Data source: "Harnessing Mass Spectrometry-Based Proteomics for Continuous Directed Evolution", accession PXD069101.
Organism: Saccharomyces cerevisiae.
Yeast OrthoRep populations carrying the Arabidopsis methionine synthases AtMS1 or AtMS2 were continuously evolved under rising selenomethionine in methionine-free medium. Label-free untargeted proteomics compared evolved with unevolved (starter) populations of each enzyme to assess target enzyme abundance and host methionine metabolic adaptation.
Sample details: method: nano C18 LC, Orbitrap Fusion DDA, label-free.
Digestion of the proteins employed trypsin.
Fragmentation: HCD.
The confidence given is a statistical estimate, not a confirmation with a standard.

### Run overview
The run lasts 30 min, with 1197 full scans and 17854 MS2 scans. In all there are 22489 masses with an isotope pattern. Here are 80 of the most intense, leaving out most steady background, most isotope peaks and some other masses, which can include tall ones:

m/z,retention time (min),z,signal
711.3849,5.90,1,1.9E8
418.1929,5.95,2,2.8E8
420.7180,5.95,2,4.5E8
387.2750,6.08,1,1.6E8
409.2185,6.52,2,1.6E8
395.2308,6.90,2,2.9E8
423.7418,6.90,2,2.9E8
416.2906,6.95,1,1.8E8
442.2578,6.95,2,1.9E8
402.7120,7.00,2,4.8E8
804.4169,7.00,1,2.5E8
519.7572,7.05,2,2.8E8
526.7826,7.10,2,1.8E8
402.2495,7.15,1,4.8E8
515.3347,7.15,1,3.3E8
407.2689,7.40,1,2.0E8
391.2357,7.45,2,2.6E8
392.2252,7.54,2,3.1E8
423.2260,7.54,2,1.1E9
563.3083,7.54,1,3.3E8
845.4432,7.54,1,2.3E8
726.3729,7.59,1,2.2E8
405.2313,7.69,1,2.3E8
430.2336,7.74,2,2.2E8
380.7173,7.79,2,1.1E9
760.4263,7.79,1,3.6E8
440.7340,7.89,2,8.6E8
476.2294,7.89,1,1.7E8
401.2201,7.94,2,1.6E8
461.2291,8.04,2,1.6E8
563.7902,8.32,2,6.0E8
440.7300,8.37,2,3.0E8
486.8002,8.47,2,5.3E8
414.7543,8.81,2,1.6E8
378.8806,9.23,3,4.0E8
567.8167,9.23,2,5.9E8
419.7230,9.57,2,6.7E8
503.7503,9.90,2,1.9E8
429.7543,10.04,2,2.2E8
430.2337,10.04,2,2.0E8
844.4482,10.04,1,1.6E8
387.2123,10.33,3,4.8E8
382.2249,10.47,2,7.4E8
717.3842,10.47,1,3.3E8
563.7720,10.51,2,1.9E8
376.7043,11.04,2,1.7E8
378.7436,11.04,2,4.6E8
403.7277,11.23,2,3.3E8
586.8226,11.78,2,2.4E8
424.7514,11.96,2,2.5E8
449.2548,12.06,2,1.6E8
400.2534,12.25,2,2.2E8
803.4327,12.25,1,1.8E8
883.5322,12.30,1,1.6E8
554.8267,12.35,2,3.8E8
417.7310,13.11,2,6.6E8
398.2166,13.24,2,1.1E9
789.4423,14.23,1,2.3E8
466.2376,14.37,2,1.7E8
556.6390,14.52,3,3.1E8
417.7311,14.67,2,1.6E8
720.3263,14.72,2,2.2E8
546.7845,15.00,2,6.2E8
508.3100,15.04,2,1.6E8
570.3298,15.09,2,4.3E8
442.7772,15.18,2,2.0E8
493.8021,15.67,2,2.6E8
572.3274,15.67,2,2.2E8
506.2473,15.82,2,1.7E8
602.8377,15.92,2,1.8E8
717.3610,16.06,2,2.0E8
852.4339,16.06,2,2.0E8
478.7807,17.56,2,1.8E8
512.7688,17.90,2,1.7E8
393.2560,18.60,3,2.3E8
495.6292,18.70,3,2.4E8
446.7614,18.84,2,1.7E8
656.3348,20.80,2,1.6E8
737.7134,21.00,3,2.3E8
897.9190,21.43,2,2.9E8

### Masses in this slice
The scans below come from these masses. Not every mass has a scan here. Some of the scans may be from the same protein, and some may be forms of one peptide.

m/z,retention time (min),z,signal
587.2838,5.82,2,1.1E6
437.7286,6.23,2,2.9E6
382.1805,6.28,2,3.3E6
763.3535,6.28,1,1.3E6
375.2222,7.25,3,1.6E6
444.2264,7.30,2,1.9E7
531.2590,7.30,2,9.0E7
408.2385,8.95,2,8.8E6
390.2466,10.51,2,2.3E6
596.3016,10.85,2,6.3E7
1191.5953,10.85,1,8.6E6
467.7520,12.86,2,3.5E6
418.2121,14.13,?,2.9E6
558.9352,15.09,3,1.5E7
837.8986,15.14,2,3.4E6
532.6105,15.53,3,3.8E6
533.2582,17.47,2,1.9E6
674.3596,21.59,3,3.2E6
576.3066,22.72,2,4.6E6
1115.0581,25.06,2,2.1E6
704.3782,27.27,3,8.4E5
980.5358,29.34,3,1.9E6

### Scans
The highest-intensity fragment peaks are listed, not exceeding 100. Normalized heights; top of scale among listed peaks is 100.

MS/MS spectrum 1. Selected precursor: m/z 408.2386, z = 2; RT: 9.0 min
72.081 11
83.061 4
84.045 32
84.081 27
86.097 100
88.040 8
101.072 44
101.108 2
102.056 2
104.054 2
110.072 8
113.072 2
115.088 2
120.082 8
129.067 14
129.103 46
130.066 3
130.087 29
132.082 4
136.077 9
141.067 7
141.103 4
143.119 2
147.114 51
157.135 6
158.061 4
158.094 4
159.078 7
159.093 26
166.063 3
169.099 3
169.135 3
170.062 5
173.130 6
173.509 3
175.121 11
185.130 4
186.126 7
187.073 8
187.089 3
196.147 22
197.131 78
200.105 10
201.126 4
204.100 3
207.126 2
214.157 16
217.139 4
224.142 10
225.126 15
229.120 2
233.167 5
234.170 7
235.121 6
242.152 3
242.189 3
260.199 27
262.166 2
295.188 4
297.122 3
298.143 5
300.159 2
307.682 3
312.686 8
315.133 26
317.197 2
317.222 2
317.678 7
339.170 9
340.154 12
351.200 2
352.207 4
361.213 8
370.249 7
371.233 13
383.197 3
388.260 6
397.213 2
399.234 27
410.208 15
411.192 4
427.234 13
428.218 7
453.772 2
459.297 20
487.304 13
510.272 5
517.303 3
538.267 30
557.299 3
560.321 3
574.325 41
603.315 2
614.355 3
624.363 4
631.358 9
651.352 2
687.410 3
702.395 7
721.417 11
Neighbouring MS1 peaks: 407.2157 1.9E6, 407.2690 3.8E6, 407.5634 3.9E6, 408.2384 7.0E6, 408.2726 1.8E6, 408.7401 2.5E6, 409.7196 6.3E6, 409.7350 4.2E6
Annotation:
* 147.114 = y1+ +K
* 260.199 = y2+ +I
* 388.260 = y3+ +Q
* 459.297 = y4+ +A
* 574.325 = y5+ +D
* 687.410 = y6+ +L
* 242.152 = b2+ +QL
* 428.218 = b4+ +DA
* 129.103 = y1-H2O+
* 130.087 = y1-NH3+
* 242.189 = y2-H2O+
* 370.249 = y3-H2O+
* 371.233 = y3-NH3+
* 557.299 = y5-NH3+
* 224.142 = b2-H2O+
* 225.126 = b2-NH3+
* 339.170 = b3-H2O+
* 340.154 = b3-NH3+
* 410.208 = b4-H2O+
* 411.192 = b4-NH3+
* 538.267 = b5-H2O+
* 651.352 = b6-H2O+
* 101.072 = a1+
* 214.157 = a2+
* 399.234 = prec-H2O++
* 159.078 = DA-CO internal
* 187.073 = DA internal
* 200.105 = AQ internal
* 201.126 = LD-CO internal
* 229.120 = LD internal
* 300.159 = LDA internal
* 315.133 = DAQ internal
* 84.045 = Imm-Q-NH3
* 84.081 = Imm-K-NH3
* 86.097 = Imm-L/I
* 88.040 = Imm-D
* 101.108 = Imm-K
Rank 1: QLDAQIK
Certainty: 99%
Not ruled out: n/a
Source protein: Nuclear segregation protein BFR1 (BFR1, P38934)

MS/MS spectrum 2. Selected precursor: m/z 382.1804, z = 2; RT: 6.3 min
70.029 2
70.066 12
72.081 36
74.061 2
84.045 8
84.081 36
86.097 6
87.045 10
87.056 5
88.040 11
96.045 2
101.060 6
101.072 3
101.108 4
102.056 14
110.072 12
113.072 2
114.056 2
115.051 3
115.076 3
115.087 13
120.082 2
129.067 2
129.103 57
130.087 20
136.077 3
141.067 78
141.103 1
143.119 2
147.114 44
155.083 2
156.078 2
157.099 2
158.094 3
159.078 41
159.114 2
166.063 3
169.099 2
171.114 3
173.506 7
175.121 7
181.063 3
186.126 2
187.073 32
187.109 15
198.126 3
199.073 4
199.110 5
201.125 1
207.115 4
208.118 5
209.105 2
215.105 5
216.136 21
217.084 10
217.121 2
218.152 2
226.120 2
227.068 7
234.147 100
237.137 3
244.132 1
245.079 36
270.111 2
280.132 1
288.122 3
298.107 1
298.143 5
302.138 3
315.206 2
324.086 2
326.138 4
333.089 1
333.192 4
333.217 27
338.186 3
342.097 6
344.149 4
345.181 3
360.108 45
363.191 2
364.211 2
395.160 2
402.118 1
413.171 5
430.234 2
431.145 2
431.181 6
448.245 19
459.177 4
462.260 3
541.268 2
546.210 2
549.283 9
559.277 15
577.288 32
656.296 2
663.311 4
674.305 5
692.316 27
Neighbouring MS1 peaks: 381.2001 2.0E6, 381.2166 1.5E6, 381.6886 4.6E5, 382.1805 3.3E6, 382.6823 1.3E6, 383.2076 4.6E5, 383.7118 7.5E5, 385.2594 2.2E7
Annotation:
* 147.114 = y1+ +K
* 234.147 = y2+ +S
* 333.217 = y3+ +V
* 448.245 = y4+ +D
* 577.288 = y5+ +E
* 692.316 = y6+ +D
* 187.073 = b2+ +AD
* 431.145 = b4+ +ED
* 129.103 = y1-H2O+
* 130.087 = y1-NH3+
* 216.136 = y2-H2O+
* 217.121 = y2-NH3+
* 315.206 = y3-H2O+
* 430.234 = y4-H2O+
* 559.277 = y5-H2O+
* 674.305 = y6-H2O+
* 298.107 = b3-H2O+
* 159.078 = a2+
* 288.122 = a3+
* 159.114 = VS-CO internal
* 169.099 = VS-H2O internal
* 187.109 = VS internal
* 215.105 = DV internal
* 217.084 = DE-CO internal
* 227.068 = DE-H2O internal
* 245.079 = DE internal
* 302.138 = DVS internal
* 326.138 = EDV-H2O internal
* 342.097 = DED-H2O internal
* 344.149 = EDV internal
* 360.108 = DED internal
* 431.181 = EDVS internal
* 459.177 = DEDV internal
* 72.081 = Imm-V
* 84.045 = Imm-E-H2O
* 84.081 = Imm-K-NH3
* 88.040 = Imm-D
* 101.108 = Imm-K
* 102.056 = Imm-E
Rank 1: ADEDVSK
Certainty: 99%
Not ruled out: n/a
Source protein: tRNA-aminoacylation cofactor ARC1 (ARC1, P46672)

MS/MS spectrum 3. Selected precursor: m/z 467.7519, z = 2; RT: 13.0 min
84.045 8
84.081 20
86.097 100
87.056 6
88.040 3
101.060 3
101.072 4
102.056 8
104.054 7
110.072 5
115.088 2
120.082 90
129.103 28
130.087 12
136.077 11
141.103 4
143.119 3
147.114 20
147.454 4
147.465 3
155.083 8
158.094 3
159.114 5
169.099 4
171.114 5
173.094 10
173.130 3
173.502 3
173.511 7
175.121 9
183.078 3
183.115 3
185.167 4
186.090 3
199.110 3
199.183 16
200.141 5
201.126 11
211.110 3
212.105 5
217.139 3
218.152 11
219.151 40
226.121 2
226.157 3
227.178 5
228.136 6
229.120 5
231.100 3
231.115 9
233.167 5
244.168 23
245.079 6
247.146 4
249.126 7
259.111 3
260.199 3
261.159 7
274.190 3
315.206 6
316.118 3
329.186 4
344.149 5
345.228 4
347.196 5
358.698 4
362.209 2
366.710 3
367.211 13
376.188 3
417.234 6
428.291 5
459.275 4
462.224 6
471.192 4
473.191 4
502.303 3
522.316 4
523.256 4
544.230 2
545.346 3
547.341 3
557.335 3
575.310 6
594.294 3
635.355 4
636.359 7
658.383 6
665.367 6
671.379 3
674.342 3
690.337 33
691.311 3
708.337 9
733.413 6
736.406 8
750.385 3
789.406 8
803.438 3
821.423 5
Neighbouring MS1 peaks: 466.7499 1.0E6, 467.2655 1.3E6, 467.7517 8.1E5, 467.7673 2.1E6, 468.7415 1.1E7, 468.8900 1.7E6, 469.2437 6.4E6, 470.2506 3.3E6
Annotation:
* 147.114 = y1+ +K
* 244.168 = y2+ +P
* 315.206 = y3+ +A
* 428.291 = y4+ +L
* 557.335 = y5+ +E
* 658.383 = y6+ +T
* 129.103 = y1-H2O+
* 130.087 = y1-NH3+
* 226.157 = y2-H2O+
* 259.111 = b2-H2O+
* 102.056 = a1+
* 249.126 = a2+
* 84.045 = Imm-E-H2O
* 84.081 = Imm-K-NH3
* 86.097 = Imm-L/I
* 120.082 = Imm-F
Rank 1: EFTELAPK
Certainty: 95%
Not ruled out: n/a
Source protein: Something about silencing protein 10 (SAS10, Q12136)

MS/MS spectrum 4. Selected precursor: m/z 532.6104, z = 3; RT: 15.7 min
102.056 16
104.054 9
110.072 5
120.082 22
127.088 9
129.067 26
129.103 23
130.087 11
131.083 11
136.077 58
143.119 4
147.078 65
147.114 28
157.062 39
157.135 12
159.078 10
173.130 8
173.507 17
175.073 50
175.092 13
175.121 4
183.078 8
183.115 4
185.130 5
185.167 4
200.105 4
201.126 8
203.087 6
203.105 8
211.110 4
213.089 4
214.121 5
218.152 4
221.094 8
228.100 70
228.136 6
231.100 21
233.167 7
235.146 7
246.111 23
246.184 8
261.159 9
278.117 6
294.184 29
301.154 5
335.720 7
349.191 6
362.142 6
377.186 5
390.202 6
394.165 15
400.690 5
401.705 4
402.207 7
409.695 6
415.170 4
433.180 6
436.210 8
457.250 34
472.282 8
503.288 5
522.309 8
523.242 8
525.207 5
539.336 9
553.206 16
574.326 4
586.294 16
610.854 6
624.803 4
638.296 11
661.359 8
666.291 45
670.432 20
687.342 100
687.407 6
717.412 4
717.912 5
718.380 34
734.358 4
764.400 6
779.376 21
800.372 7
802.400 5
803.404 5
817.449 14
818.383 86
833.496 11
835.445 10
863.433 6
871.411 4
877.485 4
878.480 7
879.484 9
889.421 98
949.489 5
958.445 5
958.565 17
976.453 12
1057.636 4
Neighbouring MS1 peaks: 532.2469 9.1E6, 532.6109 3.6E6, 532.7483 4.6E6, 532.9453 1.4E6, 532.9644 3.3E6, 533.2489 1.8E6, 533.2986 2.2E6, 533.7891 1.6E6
Annotation:
* 147.114 = y1+ +K
* 261.159 = y2+ +N
* 131.083 = y2++
* 390.202 = y3+ +E
* 503.288 = y4+ +L
* 574.326 = y5+ +A
* 661.359 = y6+ +S
* 718.380 = y7+ +G
* 817.449 = y8+ +V
* 522.309 = y10++ +II
* 553.206 = b6+
* 666.291 = b7+ +I
* 779.376 = b8+ +I
* 129.103 = y1-H2O+
* 130.087 = y1-NH3+
* 525.207 = a6+
* 638.296 = a7+
* 102.056 = Imm-E
* 110.072 = Imm-H
Rank 1: DHGEGGIIVGSALENK
Certainty: 99%
Not ruled out: n/a
Source protein: Orotate phosphoribosyltransferase 1 (URA5, P13298)

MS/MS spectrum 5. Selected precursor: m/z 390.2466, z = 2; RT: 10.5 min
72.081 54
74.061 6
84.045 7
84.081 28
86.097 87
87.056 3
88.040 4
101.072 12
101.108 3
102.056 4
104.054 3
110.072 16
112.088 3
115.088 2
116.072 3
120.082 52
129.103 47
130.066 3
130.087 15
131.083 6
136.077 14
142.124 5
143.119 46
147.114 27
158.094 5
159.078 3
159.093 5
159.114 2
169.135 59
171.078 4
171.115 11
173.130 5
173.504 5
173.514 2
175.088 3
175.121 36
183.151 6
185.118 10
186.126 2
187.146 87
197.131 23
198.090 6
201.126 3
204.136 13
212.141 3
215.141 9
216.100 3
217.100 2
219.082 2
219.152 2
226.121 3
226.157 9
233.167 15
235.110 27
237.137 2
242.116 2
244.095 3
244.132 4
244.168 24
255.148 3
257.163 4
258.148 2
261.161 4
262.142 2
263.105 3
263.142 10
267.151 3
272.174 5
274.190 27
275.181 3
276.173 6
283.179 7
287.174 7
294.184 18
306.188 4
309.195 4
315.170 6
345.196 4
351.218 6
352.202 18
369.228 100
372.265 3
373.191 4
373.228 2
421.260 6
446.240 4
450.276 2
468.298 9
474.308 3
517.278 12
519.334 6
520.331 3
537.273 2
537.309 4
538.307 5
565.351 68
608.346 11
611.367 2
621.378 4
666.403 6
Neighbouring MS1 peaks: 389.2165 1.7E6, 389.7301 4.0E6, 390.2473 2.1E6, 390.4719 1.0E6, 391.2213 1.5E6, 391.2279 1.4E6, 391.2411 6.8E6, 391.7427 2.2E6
Annotation:
* 175.121 = y1+ +R
* 272.174 = y2+ +P
* 369.228 = y3+ +P
* 468.298 = y4+ +V
* 565.351 = y5+ +P
* 283.179 = y5++
* 215.141 = b2+ +TI
* 158.094 = y1-NH3+
* 255.148 = y2-NH3+
* 351.218 = y3-H2O+
* 352.202 = y3-NH3+
* 197.131 = b2-H2O+
* 294.184 = b3-H2O+
* 74.061 = a1+
* 187.146 = a2+
* 72.081 = Imm-V
* 86.097 = Imm-L/I
* 112.088 = Imm-R-NH3
Rank 1: TIPVPPR
Certainty: 99%
Not ruled out: n/a
Source protein: Eukaryotic translation initiation factor 2 subunit gamma (GCD11, P32481)

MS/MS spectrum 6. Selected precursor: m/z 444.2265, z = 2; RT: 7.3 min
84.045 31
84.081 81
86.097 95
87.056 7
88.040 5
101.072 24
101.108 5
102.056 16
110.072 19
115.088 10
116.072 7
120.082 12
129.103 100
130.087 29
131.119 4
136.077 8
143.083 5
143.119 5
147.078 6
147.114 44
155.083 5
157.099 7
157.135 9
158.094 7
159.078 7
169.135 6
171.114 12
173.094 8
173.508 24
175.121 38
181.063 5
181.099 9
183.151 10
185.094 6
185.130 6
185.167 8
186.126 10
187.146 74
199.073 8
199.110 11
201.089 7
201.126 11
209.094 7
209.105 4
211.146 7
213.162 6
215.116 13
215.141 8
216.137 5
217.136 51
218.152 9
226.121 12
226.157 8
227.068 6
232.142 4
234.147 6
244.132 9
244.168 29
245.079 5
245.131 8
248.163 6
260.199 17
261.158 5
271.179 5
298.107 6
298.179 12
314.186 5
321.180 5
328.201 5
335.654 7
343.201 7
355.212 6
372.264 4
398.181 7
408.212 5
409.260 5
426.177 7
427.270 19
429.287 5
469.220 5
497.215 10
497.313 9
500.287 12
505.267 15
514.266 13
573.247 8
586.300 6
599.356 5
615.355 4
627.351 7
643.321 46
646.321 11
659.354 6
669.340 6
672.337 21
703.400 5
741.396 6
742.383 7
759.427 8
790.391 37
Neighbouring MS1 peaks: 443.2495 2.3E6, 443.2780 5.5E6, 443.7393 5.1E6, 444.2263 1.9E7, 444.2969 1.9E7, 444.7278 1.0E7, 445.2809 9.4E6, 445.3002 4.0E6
Annotation:
* 147.114 = y1+ +K
* 218.152 = y2+ +A
* 355.212 = y3+ +H
* 586.300 = y6+ +GSS
* 643.321 = y7+ +G
* 790.391 = y8+ +F
* 245.131 = b2+ +PF
* 335.654 = b7++
* 129.103 = y1-H2O+
* 130.087 = y1-NH3+
* 201.126 = y2-NH3+
* 217.136 = a2+
* 84.081 = Imm-K-NH3
* 101.108 = Imm-K
* 110.072 = Imm-H
* 120.082 = Imm-F
Rank 1: PFGGSSHAK
Certainty: 99%
Not ruled out: n/a
Source protein: Small ribosomal subunit protein uS12A (RPS23A, P0CX29)

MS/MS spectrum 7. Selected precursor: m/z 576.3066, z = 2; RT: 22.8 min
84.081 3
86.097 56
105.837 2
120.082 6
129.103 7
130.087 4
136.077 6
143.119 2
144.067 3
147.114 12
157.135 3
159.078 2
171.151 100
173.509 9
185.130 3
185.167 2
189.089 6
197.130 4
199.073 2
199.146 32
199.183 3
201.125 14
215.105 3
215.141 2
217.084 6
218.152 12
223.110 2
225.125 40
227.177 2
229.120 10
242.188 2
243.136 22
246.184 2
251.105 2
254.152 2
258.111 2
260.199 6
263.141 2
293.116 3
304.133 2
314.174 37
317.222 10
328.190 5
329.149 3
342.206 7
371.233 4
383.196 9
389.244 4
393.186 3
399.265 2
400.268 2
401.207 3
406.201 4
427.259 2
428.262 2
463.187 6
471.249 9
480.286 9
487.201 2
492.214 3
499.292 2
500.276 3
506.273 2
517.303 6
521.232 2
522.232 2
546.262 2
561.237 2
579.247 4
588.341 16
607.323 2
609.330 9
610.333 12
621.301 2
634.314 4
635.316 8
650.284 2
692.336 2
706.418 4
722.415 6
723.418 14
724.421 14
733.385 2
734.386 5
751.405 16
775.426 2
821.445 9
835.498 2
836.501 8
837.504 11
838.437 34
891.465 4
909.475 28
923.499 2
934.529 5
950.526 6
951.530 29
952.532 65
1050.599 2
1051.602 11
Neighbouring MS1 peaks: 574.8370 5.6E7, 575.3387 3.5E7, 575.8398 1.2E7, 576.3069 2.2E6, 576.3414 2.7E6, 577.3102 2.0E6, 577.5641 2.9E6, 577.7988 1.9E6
Annotation:
* 147.114 = y1+ +K
* 260.199 = y2+ +L
* 389.244 = y3+ +E
* 517.303 = y4+ +Q
* 588.341 = y5+ +A
* 751.405 = y6+ +Y
* 838.437 = y7+ +S
* 909.475 = y8+ +A
* 243.136 = b2+ +[+42.0106]-SI
* 314.174 = b3+ +A
* 401.207 = b4+ +S
* 129.103 = y1-H2O+
* 130.087 = y1-NH3+
* 242.188 = y2-H2O+
* 371.233 = y3-H2O+
* 499.292 = y4-H2O+
* 500.276 = y4-NH3+
* 734.386 = y6-NH3+
* 891.465 = y8-H2O+
* 225.125 = b2-H2O+
* 383.196 = b4-H2O+
* 546.262 = b5-H2O+
* 215.141 = a2+
* 329.149 = AQE internal
* 492.214 = YAQE internal
* 84.081 = Imm-K-NH3
* 86.097 = Imm-L/I
* 136.077 = Imm-Y
Rank 1: [+42.0106]-SIASYAQELK
Certainty: 99%
Not ruled out: n/a
Source protein: Adenine phosphoribosyltransferase 1 (APT1, P49435)

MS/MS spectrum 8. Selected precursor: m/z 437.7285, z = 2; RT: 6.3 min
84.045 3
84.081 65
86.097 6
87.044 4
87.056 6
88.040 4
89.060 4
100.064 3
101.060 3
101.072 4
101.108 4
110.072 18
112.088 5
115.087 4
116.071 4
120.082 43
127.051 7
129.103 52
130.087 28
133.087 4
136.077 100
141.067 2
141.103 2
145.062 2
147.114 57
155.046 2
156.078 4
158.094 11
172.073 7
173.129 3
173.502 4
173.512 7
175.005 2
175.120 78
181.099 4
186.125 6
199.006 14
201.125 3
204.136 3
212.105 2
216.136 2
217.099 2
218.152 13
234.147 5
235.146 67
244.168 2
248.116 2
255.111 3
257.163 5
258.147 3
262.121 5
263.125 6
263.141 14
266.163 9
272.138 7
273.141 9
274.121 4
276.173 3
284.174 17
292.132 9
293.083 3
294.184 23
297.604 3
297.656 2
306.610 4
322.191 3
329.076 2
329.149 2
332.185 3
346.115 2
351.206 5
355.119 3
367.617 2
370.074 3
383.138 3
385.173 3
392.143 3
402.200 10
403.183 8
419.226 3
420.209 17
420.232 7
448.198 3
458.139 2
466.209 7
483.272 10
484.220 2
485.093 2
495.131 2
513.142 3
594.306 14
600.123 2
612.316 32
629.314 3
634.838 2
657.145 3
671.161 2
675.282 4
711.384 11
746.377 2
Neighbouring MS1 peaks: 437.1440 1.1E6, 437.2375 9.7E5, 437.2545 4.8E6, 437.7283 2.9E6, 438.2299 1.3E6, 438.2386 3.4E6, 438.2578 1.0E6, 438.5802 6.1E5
Annotation:
* 147.114 = y1+ +K
* 284.174 = y2+ +H
* 483.272 = y4+ +AQ
* 612.316 = y5+ +E
* 711.384 = y6+ +V
* 263.141 = b2+ +YV
* 129.103 = y1-H2O+
* 130.087 = y1-NH3+
* 266.163 = y2-H2O+
* 594.306 = y5-H2O+
* 297.656 = y5-H2O++
* 235.146 = a2+
* 329.149 = EAQ internal
* 466.209 = EAQH internal
* 84.045 = Imm-E-H2O
* 84.081 = Imm-K-NH3
* 101.072 = Imm-Q
* 101.108 = Imm-K
* 110.072 = Imm-H
* 136.077 = Imm-Y
Rank 1: YVEAQHK
Certainty: 95%
Not ruled out: n/a
Source protein: Large ribosomal subunit protein uL30A (RPL7A, P05737) (or a close relative)

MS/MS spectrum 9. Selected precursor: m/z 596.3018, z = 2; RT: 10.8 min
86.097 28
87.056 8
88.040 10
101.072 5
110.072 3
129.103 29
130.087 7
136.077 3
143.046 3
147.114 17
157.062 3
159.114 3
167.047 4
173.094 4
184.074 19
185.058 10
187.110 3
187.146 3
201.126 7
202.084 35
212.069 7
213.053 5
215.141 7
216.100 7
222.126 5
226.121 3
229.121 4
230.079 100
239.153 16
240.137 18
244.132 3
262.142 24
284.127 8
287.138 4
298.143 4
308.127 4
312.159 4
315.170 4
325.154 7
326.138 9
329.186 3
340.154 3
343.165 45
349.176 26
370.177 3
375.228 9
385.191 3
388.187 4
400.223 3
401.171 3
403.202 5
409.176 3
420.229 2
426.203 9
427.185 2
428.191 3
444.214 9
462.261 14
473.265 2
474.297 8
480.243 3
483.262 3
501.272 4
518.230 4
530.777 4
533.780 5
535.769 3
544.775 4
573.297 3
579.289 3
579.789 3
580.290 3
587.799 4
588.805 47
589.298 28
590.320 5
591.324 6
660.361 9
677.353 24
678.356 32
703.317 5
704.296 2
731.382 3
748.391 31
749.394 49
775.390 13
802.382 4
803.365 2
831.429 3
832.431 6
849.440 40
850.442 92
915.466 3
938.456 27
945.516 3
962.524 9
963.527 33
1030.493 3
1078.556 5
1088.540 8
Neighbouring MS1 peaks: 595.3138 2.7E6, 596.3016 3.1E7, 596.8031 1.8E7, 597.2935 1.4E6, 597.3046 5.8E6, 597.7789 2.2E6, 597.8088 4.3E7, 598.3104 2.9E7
Annotation:
* 147.114 = y1+ +K
* 262.142 = y2+ +D
* 349.176 = y3+ +S
* 462.261 = y4+ +L
* 590.320 = y5+ +Q
* 677.353 = y6+ +S
* 748.391 = y7+ +A
* 849.440 = y8+ +T
* 962.524 = y9+ +L
* 230.079 = b2+ +ND
* 343.165 = b3+ +L
* 444.214 = b4+ +T
* 129.103 = y1-H2O+
* 130.087 = y1-NH3+
* 244.132 = y2-H2O+
* 573.297 = y5-NH3+
* 831.429 = y8-H2O+
* 212.069 = b2-H2O+
* 213.053 = b2-NH3+
* 325.154 = b3-H2O+
* 326.138 = b3-NH3+
* 426.203 = b4-H2O+
* 427.185 = b4-NH3+
* 87.056 = a1+
* 202.084 = a2+
* 315.170 = a3+
* 173.094 = TA internal
* 187.146 = LT-CO internal
* 201.126 = LS internal
* 215.141 = LT internal
* 216.100 = SQ internal
* 229.121 = DL internal
* 287.138 = ASQ internal
* 329.186 = SQL internal
* 388.187 = TASQ internal
* 400.223 = ASQL internal
* 86.097 = Imm-L/I
* 88.040 = Imm-D
* 101.072 = Imm-Q
Rank 1: NDLTASQLSDK
Certainty: 99%
Not ruled out: n/a
Source protein: Glucan 1,3-beta-glucosidase (BGL2, P15703)

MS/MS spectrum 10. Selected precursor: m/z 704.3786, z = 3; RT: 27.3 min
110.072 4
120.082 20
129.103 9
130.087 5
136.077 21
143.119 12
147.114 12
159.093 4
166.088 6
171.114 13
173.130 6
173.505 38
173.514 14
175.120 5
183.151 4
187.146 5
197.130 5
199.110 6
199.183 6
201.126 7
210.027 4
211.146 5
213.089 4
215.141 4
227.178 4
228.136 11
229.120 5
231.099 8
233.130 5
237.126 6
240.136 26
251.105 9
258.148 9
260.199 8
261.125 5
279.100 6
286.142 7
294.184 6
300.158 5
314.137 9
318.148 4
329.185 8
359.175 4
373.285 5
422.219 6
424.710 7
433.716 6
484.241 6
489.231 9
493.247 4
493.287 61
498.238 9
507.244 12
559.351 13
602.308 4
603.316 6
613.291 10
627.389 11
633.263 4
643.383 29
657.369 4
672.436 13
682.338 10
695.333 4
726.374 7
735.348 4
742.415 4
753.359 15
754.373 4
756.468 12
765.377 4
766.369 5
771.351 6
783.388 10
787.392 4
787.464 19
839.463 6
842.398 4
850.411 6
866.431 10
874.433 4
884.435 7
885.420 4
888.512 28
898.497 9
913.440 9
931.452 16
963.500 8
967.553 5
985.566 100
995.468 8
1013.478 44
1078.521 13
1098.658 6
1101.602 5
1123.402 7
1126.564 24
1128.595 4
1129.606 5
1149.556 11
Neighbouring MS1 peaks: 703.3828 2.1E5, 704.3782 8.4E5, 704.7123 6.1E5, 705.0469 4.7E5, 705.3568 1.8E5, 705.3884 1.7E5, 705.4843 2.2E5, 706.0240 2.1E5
Annotation:
* 147.114 = y1+ +K
* 260.199 = y2+ +L
* 373.285 = y3+ +L
* 187.146 = y3++
* 559.351 = y5+ +GE
* 672.436 = y6+ +L
* 787.464 = y7+ +D
* 888.512 = y8+ +T
* 985.566 = y9+ +P
* 493.287 = y9++
* 1098.658 = y10+ +L
* 261.125 = b2+ +YP
* 682.338 = b6+
* 783.388 = b7+ +T
* 884.435 = b8+ +T
* 1013.478 = b9+ +E
* 507.244 = b9++
* 1126.564 = b10+ +L
* 129.103 = y1-H2O+
* 130.087 = y1-NH3+
* 967.553 = y9-H2O+
* 765.377 = b7-H2O+
* 866.431 = b8-H2O+
* 433.716 = b8-H2O++
* 995.468 = b9-H2O+
* 498.238 = b9-H2O++
* 233.130 = a2+
* 143.119 = GL-CO internal
* 171.114 = GL internal
* 183.151 = LP-CO internal
* 197.130 = LT-H2O internal
* 199.110 = PT internal
* 199.183 = LL-CO internal
* 201.126 = DL-CO internal
* 211.146 = LP internal
* 213.089 = TE-H2O internal
* 215.141 = LT internal
* 227.178 = LL internal
* 229.120 = DL internal
* 231.099 = TE internal
* 286.142 = DLG internal
* 300.158 = LGE internal
* 314.137 = PTD internal
* 422.219 = HNGL internal
* 484.241 = PTDLG internal
* 613.291 = PTDLGE internal
* 110.072 = Imm-H
* 136.077 = Imm-Y
Rank 1: YPHNGLTTELPTDLGELLK
Certainty: 99%
Not ruled out: n/a
Source protein: Glycogen [starch] synthase isoform 2 (GSY2, P27472)

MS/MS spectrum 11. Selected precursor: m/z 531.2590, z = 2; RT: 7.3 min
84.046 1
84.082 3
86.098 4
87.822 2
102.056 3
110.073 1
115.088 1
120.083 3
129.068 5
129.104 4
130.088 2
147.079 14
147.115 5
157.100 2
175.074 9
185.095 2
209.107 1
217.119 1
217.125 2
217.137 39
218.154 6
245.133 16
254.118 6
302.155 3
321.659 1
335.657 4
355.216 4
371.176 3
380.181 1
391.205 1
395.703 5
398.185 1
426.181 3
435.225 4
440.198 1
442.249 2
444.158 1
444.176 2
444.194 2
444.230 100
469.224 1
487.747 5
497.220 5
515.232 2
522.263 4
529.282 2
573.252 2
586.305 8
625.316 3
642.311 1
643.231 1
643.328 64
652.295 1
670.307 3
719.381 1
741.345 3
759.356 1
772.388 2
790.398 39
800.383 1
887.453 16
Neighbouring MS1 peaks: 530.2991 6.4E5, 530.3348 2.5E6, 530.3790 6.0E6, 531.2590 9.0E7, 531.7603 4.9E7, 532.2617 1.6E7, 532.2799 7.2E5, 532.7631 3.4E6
Against scan 6, this peptide measures about 174.07 Da heavier. The two peak together, so the shorter may have broken off the longer in the ion source. Recurring here: that scan's y1+, y2+, y3+, y6+, y7+ and y8+.
Annotation:
* 147.115 = y1+ +K
* 218.154 = y2+ +A
* 355.216 = y3+ +H
* 442.249 = y4+ +S
* 529.282 = y5+ +S
* 586.305 = y6+ +G
* 643.328 = y7+ +G
* 790.398 = y8+ +F
* 395.703 = y8++
* 887.453 = y9+ +P
* 444.230 = y9++
* 487.747 = y10++ +S
* 175.074 = b2+ +SS
* 129.104 = y1-H2O+
* 130.088 = y1-NH3+
* 625.316 = y7-H2O+
* 772.388 = y8-H2O+
* 435.225 = y9-H2O++
* 254.118 = b3-H2O+
* 515.232 = b6-H2O+
* 147.079 = a2+
* 522.263 = prec-H2O++
* 157.100 = SP-CO internal
* 185.095 = SP internal
* 209.107 = HA internal
* 217.137 = PF-CO internal
* 245.133 = PF internal
* 302.155 = PFG internal
* 84.082 = Imm-K-NH3
* 110.073 = Imm-H
* 120.083 = Imm-F
Rank 1: SSPFGGSSHAK
Certainty: 99%
Not ruled out: n/a
Source protein: Small ribosomal subunit protein uS12A (RPS23A, P0CX29)

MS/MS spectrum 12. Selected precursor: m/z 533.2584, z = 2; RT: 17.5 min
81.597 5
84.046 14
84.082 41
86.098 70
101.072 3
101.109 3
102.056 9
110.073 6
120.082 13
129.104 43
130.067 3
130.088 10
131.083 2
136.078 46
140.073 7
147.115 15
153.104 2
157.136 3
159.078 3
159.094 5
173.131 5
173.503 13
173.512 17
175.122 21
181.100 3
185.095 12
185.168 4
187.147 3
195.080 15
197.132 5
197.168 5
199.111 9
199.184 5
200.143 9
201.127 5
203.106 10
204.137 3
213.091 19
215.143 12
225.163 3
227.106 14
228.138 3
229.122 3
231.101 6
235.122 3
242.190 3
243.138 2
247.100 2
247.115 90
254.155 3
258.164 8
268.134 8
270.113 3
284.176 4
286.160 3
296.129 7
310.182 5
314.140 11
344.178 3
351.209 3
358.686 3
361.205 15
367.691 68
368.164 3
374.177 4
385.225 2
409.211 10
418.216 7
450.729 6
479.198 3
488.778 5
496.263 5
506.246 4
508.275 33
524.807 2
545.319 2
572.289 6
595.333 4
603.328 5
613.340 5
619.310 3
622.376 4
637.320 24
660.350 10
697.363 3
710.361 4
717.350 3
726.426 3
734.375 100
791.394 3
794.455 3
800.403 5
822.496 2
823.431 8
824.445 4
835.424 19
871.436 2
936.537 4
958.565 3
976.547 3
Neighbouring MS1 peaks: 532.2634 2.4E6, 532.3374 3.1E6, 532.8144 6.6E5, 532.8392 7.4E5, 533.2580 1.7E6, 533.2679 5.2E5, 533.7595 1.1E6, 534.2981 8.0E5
Annotation:
* 175.122 = y1+ +R
* 361.205 = y2+ +W
* 508.275 = y3+ +F
* 637.320 = y4+ +E
* 734.375 = y5+ +P
* 367.691 = y5++
* 835.424 = y6+ +T
* 418.216 = y6++
* 231.101 = b2+ +ET
* 344.178 = y2-NH3+
* 619.310 = y4-H2O+
* 717.350 = y5-NH3+
* 358.686 = y5-H2O++
* 409.211 = y6-H2O++
* 213.091 = b2-H2O+
* 314.140 = b3-H2O+
* 102.056 = a1+
* 203.106 = a2+
* 374.177 = PEF internal
* 84.046 = Imm-E-H2O
* 120.082 = Imm-F
* 159.094 = Imm-W
Rank 1: ETTPEFWR
Certainty: 99%
Not ruled out: n/a
Source protein: Sideroflexin FSF1 (FSF1, Q12029)

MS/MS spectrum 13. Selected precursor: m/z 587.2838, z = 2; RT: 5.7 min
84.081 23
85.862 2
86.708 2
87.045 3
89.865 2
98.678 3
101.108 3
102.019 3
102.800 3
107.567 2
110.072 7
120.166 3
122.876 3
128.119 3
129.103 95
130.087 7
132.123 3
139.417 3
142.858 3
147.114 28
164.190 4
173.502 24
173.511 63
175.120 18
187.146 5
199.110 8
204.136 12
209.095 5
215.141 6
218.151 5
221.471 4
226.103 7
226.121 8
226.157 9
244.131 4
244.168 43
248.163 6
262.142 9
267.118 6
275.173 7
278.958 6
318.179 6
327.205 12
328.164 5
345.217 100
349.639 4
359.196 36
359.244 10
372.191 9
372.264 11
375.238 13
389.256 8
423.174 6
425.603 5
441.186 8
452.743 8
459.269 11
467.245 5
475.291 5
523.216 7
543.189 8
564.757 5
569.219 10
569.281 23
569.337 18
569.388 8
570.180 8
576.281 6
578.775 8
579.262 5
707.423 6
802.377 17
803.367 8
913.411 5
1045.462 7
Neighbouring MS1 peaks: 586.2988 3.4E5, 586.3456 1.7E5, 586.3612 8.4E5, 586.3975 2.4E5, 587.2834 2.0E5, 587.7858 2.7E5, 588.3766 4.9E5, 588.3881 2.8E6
Annotation:
* 147.114 = y1+ +K
* 204.136 = y2+ +G
* 318.179 = y3+ +N
* 576.281 = y6+ +SGN
* 802.377 = y8+ +PE
* 1045.462 = y10+ +NE
* 372.191 = b3+ +KNE
* 129.103 = y1-H2O+
* 130.087 = y1-NH3+
* 913.411 = y9-H2O+
* 226.121 = b2-NH3+
* 101.108 = a1+
* 578.775 = prec-NH3++
* 84.081 = Imm-K-NH3
Rank 1: KNEPESGNNGK
Certainty: 90%
Not ruled out: n/a
Source protein: Protein THO1 (THO1, P40040)

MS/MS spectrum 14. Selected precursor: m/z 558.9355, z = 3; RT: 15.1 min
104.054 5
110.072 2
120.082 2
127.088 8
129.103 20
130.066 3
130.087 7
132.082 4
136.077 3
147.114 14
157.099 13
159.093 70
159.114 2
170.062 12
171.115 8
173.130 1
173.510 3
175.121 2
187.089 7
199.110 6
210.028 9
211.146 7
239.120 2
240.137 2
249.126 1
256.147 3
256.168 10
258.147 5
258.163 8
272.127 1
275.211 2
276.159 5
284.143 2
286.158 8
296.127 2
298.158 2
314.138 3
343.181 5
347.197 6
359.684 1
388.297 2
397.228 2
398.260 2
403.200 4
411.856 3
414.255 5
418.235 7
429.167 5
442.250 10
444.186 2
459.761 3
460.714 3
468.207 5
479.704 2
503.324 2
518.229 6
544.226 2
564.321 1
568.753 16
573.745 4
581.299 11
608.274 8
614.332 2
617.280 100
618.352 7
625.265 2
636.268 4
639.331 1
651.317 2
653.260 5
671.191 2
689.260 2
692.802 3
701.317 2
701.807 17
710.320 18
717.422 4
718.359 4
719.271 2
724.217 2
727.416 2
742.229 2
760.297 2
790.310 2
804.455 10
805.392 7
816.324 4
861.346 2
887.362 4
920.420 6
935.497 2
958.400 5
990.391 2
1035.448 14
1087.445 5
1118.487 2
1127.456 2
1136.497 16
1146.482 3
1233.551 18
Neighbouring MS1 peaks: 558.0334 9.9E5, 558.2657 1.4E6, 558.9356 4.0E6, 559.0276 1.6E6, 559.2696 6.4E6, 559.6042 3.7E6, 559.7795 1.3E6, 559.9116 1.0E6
Annotation:
* 147.114 = y1+ +K
* 276.159 = y2+ +E
* 347.197 = y3+ +A
* 418.235 = y4+ +A
* 581.299 = y5+ +Y
* 718.359 = y6+ +H
* 359.684 = y6++
* 805.392 = y7+ +S
* 403.200 = y7++
* 920.420 = y8+ +D
* 460.714 = y8++
* 1035.448 = y9+ +D
* 518.229 = y9++
* 1136.497 = y10+ +T
* 568.753 = y10++
* 1233.551 = y11+ +P
* 617.280 = y11++
* 710.320 = y12++ +W
* 157.099 = b2+ +VG
* 256.168 = b3+ +V
* 442.250 = b4+ +W
* 130.087 = y1-NH3+
* 258.147 = y2-H2O+
* 1118.487 = y10-H2O+
* 608.274 = y11-H2O++
* 701.317 = y12-H2O++
* 701.807 = y12-NH3++
* 129.103 = a2+
* 414.255 = a4+
* 171.115 = PT-CO internal
* 199.110 = PT internal
* 256.147 = WP-CO internal
* 258.163 = VW-CO internal
* 272.127 = AAE internal
* 284.143 = WP internal
* 286.158 = VW internal
* 296.127 = PTD-H2O internal
* 314.138 = PTD internal
* 343.181 = GVW internal
* 429.167 = PTDD internal
* 653.260 = PTDDSH internal
* 110.072 = Imm-H
* 136.077 = Imm-Y
* 159.093 = Imm-W
Rank 1: VGVWPTDDSHYAAEK
Certainty: 99%
Not ruled out: n/a
Source protein: Glucan 1,3-beta-glucosidase (BGL2, P15703)

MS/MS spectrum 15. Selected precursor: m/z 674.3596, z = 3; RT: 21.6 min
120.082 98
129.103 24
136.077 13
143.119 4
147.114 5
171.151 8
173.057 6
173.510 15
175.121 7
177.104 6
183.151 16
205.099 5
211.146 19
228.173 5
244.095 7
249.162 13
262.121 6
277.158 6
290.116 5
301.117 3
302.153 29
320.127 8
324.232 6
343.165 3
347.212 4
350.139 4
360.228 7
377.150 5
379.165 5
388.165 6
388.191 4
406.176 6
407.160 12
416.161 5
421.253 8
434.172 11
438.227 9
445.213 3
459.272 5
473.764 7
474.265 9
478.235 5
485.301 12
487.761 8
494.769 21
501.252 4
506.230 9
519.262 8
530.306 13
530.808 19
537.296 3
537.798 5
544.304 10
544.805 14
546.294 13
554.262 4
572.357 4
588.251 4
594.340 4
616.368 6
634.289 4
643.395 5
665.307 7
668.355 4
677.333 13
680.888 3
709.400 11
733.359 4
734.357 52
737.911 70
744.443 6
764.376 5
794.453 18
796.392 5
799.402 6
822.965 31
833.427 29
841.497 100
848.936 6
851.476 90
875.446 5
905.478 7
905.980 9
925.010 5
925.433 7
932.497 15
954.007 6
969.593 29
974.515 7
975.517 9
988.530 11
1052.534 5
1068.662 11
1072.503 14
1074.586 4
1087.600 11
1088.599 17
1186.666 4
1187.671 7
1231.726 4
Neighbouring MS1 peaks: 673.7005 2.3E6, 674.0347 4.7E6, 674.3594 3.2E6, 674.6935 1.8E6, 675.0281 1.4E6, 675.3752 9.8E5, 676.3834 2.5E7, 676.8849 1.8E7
Annotation:
* 147.114 = y1+ +K
* 875.446 = b7+
* 438.227 = b7++
* 988.530 = b8+ +L
* 494.769 = b8++
* 1087.600 = b9+ +V
* 544.304 = b9++
* 1186.666 = b10+ +V
* 136.077 = Imm-Y
Rank 1: QYKDLLNLVVDESEIDK
Certainty: 75%
Not ruled out: n/a
Source protein: PX domain-containing protein LEC1 (LEC1, Q06839), if the peptide is right

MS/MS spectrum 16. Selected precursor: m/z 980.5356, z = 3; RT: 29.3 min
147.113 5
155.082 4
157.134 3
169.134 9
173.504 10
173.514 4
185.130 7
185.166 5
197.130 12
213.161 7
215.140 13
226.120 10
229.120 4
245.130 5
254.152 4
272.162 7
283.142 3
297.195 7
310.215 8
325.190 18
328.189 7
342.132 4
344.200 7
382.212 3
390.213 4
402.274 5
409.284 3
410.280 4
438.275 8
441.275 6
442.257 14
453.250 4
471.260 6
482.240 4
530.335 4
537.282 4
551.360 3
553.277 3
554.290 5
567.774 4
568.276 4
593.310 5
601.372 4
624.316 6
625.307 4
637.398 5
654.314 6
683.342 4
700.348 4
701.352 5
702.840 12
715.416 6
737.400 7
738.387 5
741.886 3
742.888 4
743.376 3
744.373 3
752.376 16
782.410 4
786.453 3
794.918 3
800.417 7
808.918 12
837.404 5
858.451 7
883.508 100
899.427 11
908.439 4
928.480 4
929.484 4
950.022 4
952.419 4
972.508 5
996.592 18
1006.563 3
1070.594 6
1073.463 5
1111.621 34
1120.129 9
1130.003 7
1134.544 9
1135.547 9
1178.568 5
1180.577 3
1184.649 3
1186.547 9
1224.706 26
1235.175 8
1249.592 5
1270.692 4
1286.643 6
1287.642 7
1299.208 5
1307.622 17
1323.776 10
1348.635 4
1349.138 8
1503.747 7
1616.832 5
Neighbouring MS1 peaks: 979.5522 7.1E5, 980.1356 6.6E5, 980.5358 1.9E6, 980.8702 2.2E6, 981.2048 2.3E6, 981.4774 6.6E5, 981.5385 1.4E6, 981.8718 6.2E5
Annotation: no assignments
Rank 1: no peptide assigned

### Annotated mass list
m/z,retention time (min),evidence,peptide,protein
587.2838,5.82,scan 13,KNEPESGNNGK,THO1
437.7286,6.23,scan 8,YVEAQHK,RPL7A (or a close relative)
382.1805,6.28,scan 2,ADEDVSK,ARC1
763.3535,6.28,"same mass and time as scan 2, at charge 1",ADEDVSK,ARC1
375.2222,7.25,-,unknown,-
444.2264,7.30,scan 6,PFGGSSHAK,RPS23A
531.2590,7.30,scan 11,SSPFGGSSHAK,RPS23A
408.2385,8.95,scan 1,QLDAQIK,BFR1
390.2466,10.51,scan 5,TIPVPPR,GCD11
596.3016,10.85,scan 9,NDLTASQLSDK,BGL2
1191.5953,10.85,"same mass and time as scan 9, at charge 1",NDLTASQLSDK,BGL2
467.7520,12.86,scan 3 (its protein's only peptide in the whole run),EFTELAPK,SAS10 (rests on one peptide)
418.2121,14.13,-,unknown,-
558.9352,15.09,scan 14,VGVWPTDDSHYAAEK,BGL2
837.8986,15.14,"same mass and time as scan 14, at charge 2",VGVWPTDDSHYAAEK,BGL2
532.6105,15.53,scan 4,DHGEGGIIVGSALENK,URA5
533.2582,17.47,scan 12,ETTPEFWR,FSF1
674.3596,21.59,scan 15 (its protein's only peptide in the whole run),QYKDLLNLVVDESEIDK (uncertain),"LEC1, if the peptide is right (rests on one peptide)"
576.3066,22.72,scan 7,[+42.0106]-SIASYAQELK,APT1
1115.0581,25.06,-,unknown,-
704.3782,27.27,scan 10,YPHNGLTTELPTDLGELLK,GSY2
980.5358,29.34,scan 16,unknown,-

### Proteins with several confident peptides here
- Scans 6 and 11: 2 peptides of Small ribosomal subunit protein uS12A (RPS23A, P0CX29). These scans cover residues 40-50 of its 145 residues.
- Scans 9 and 14: 2 peptides of Glucan 1,3-beta-glucosidase (BGL2, P15703). These scans cover residues 87-101 and 129-139 of its 313 residues.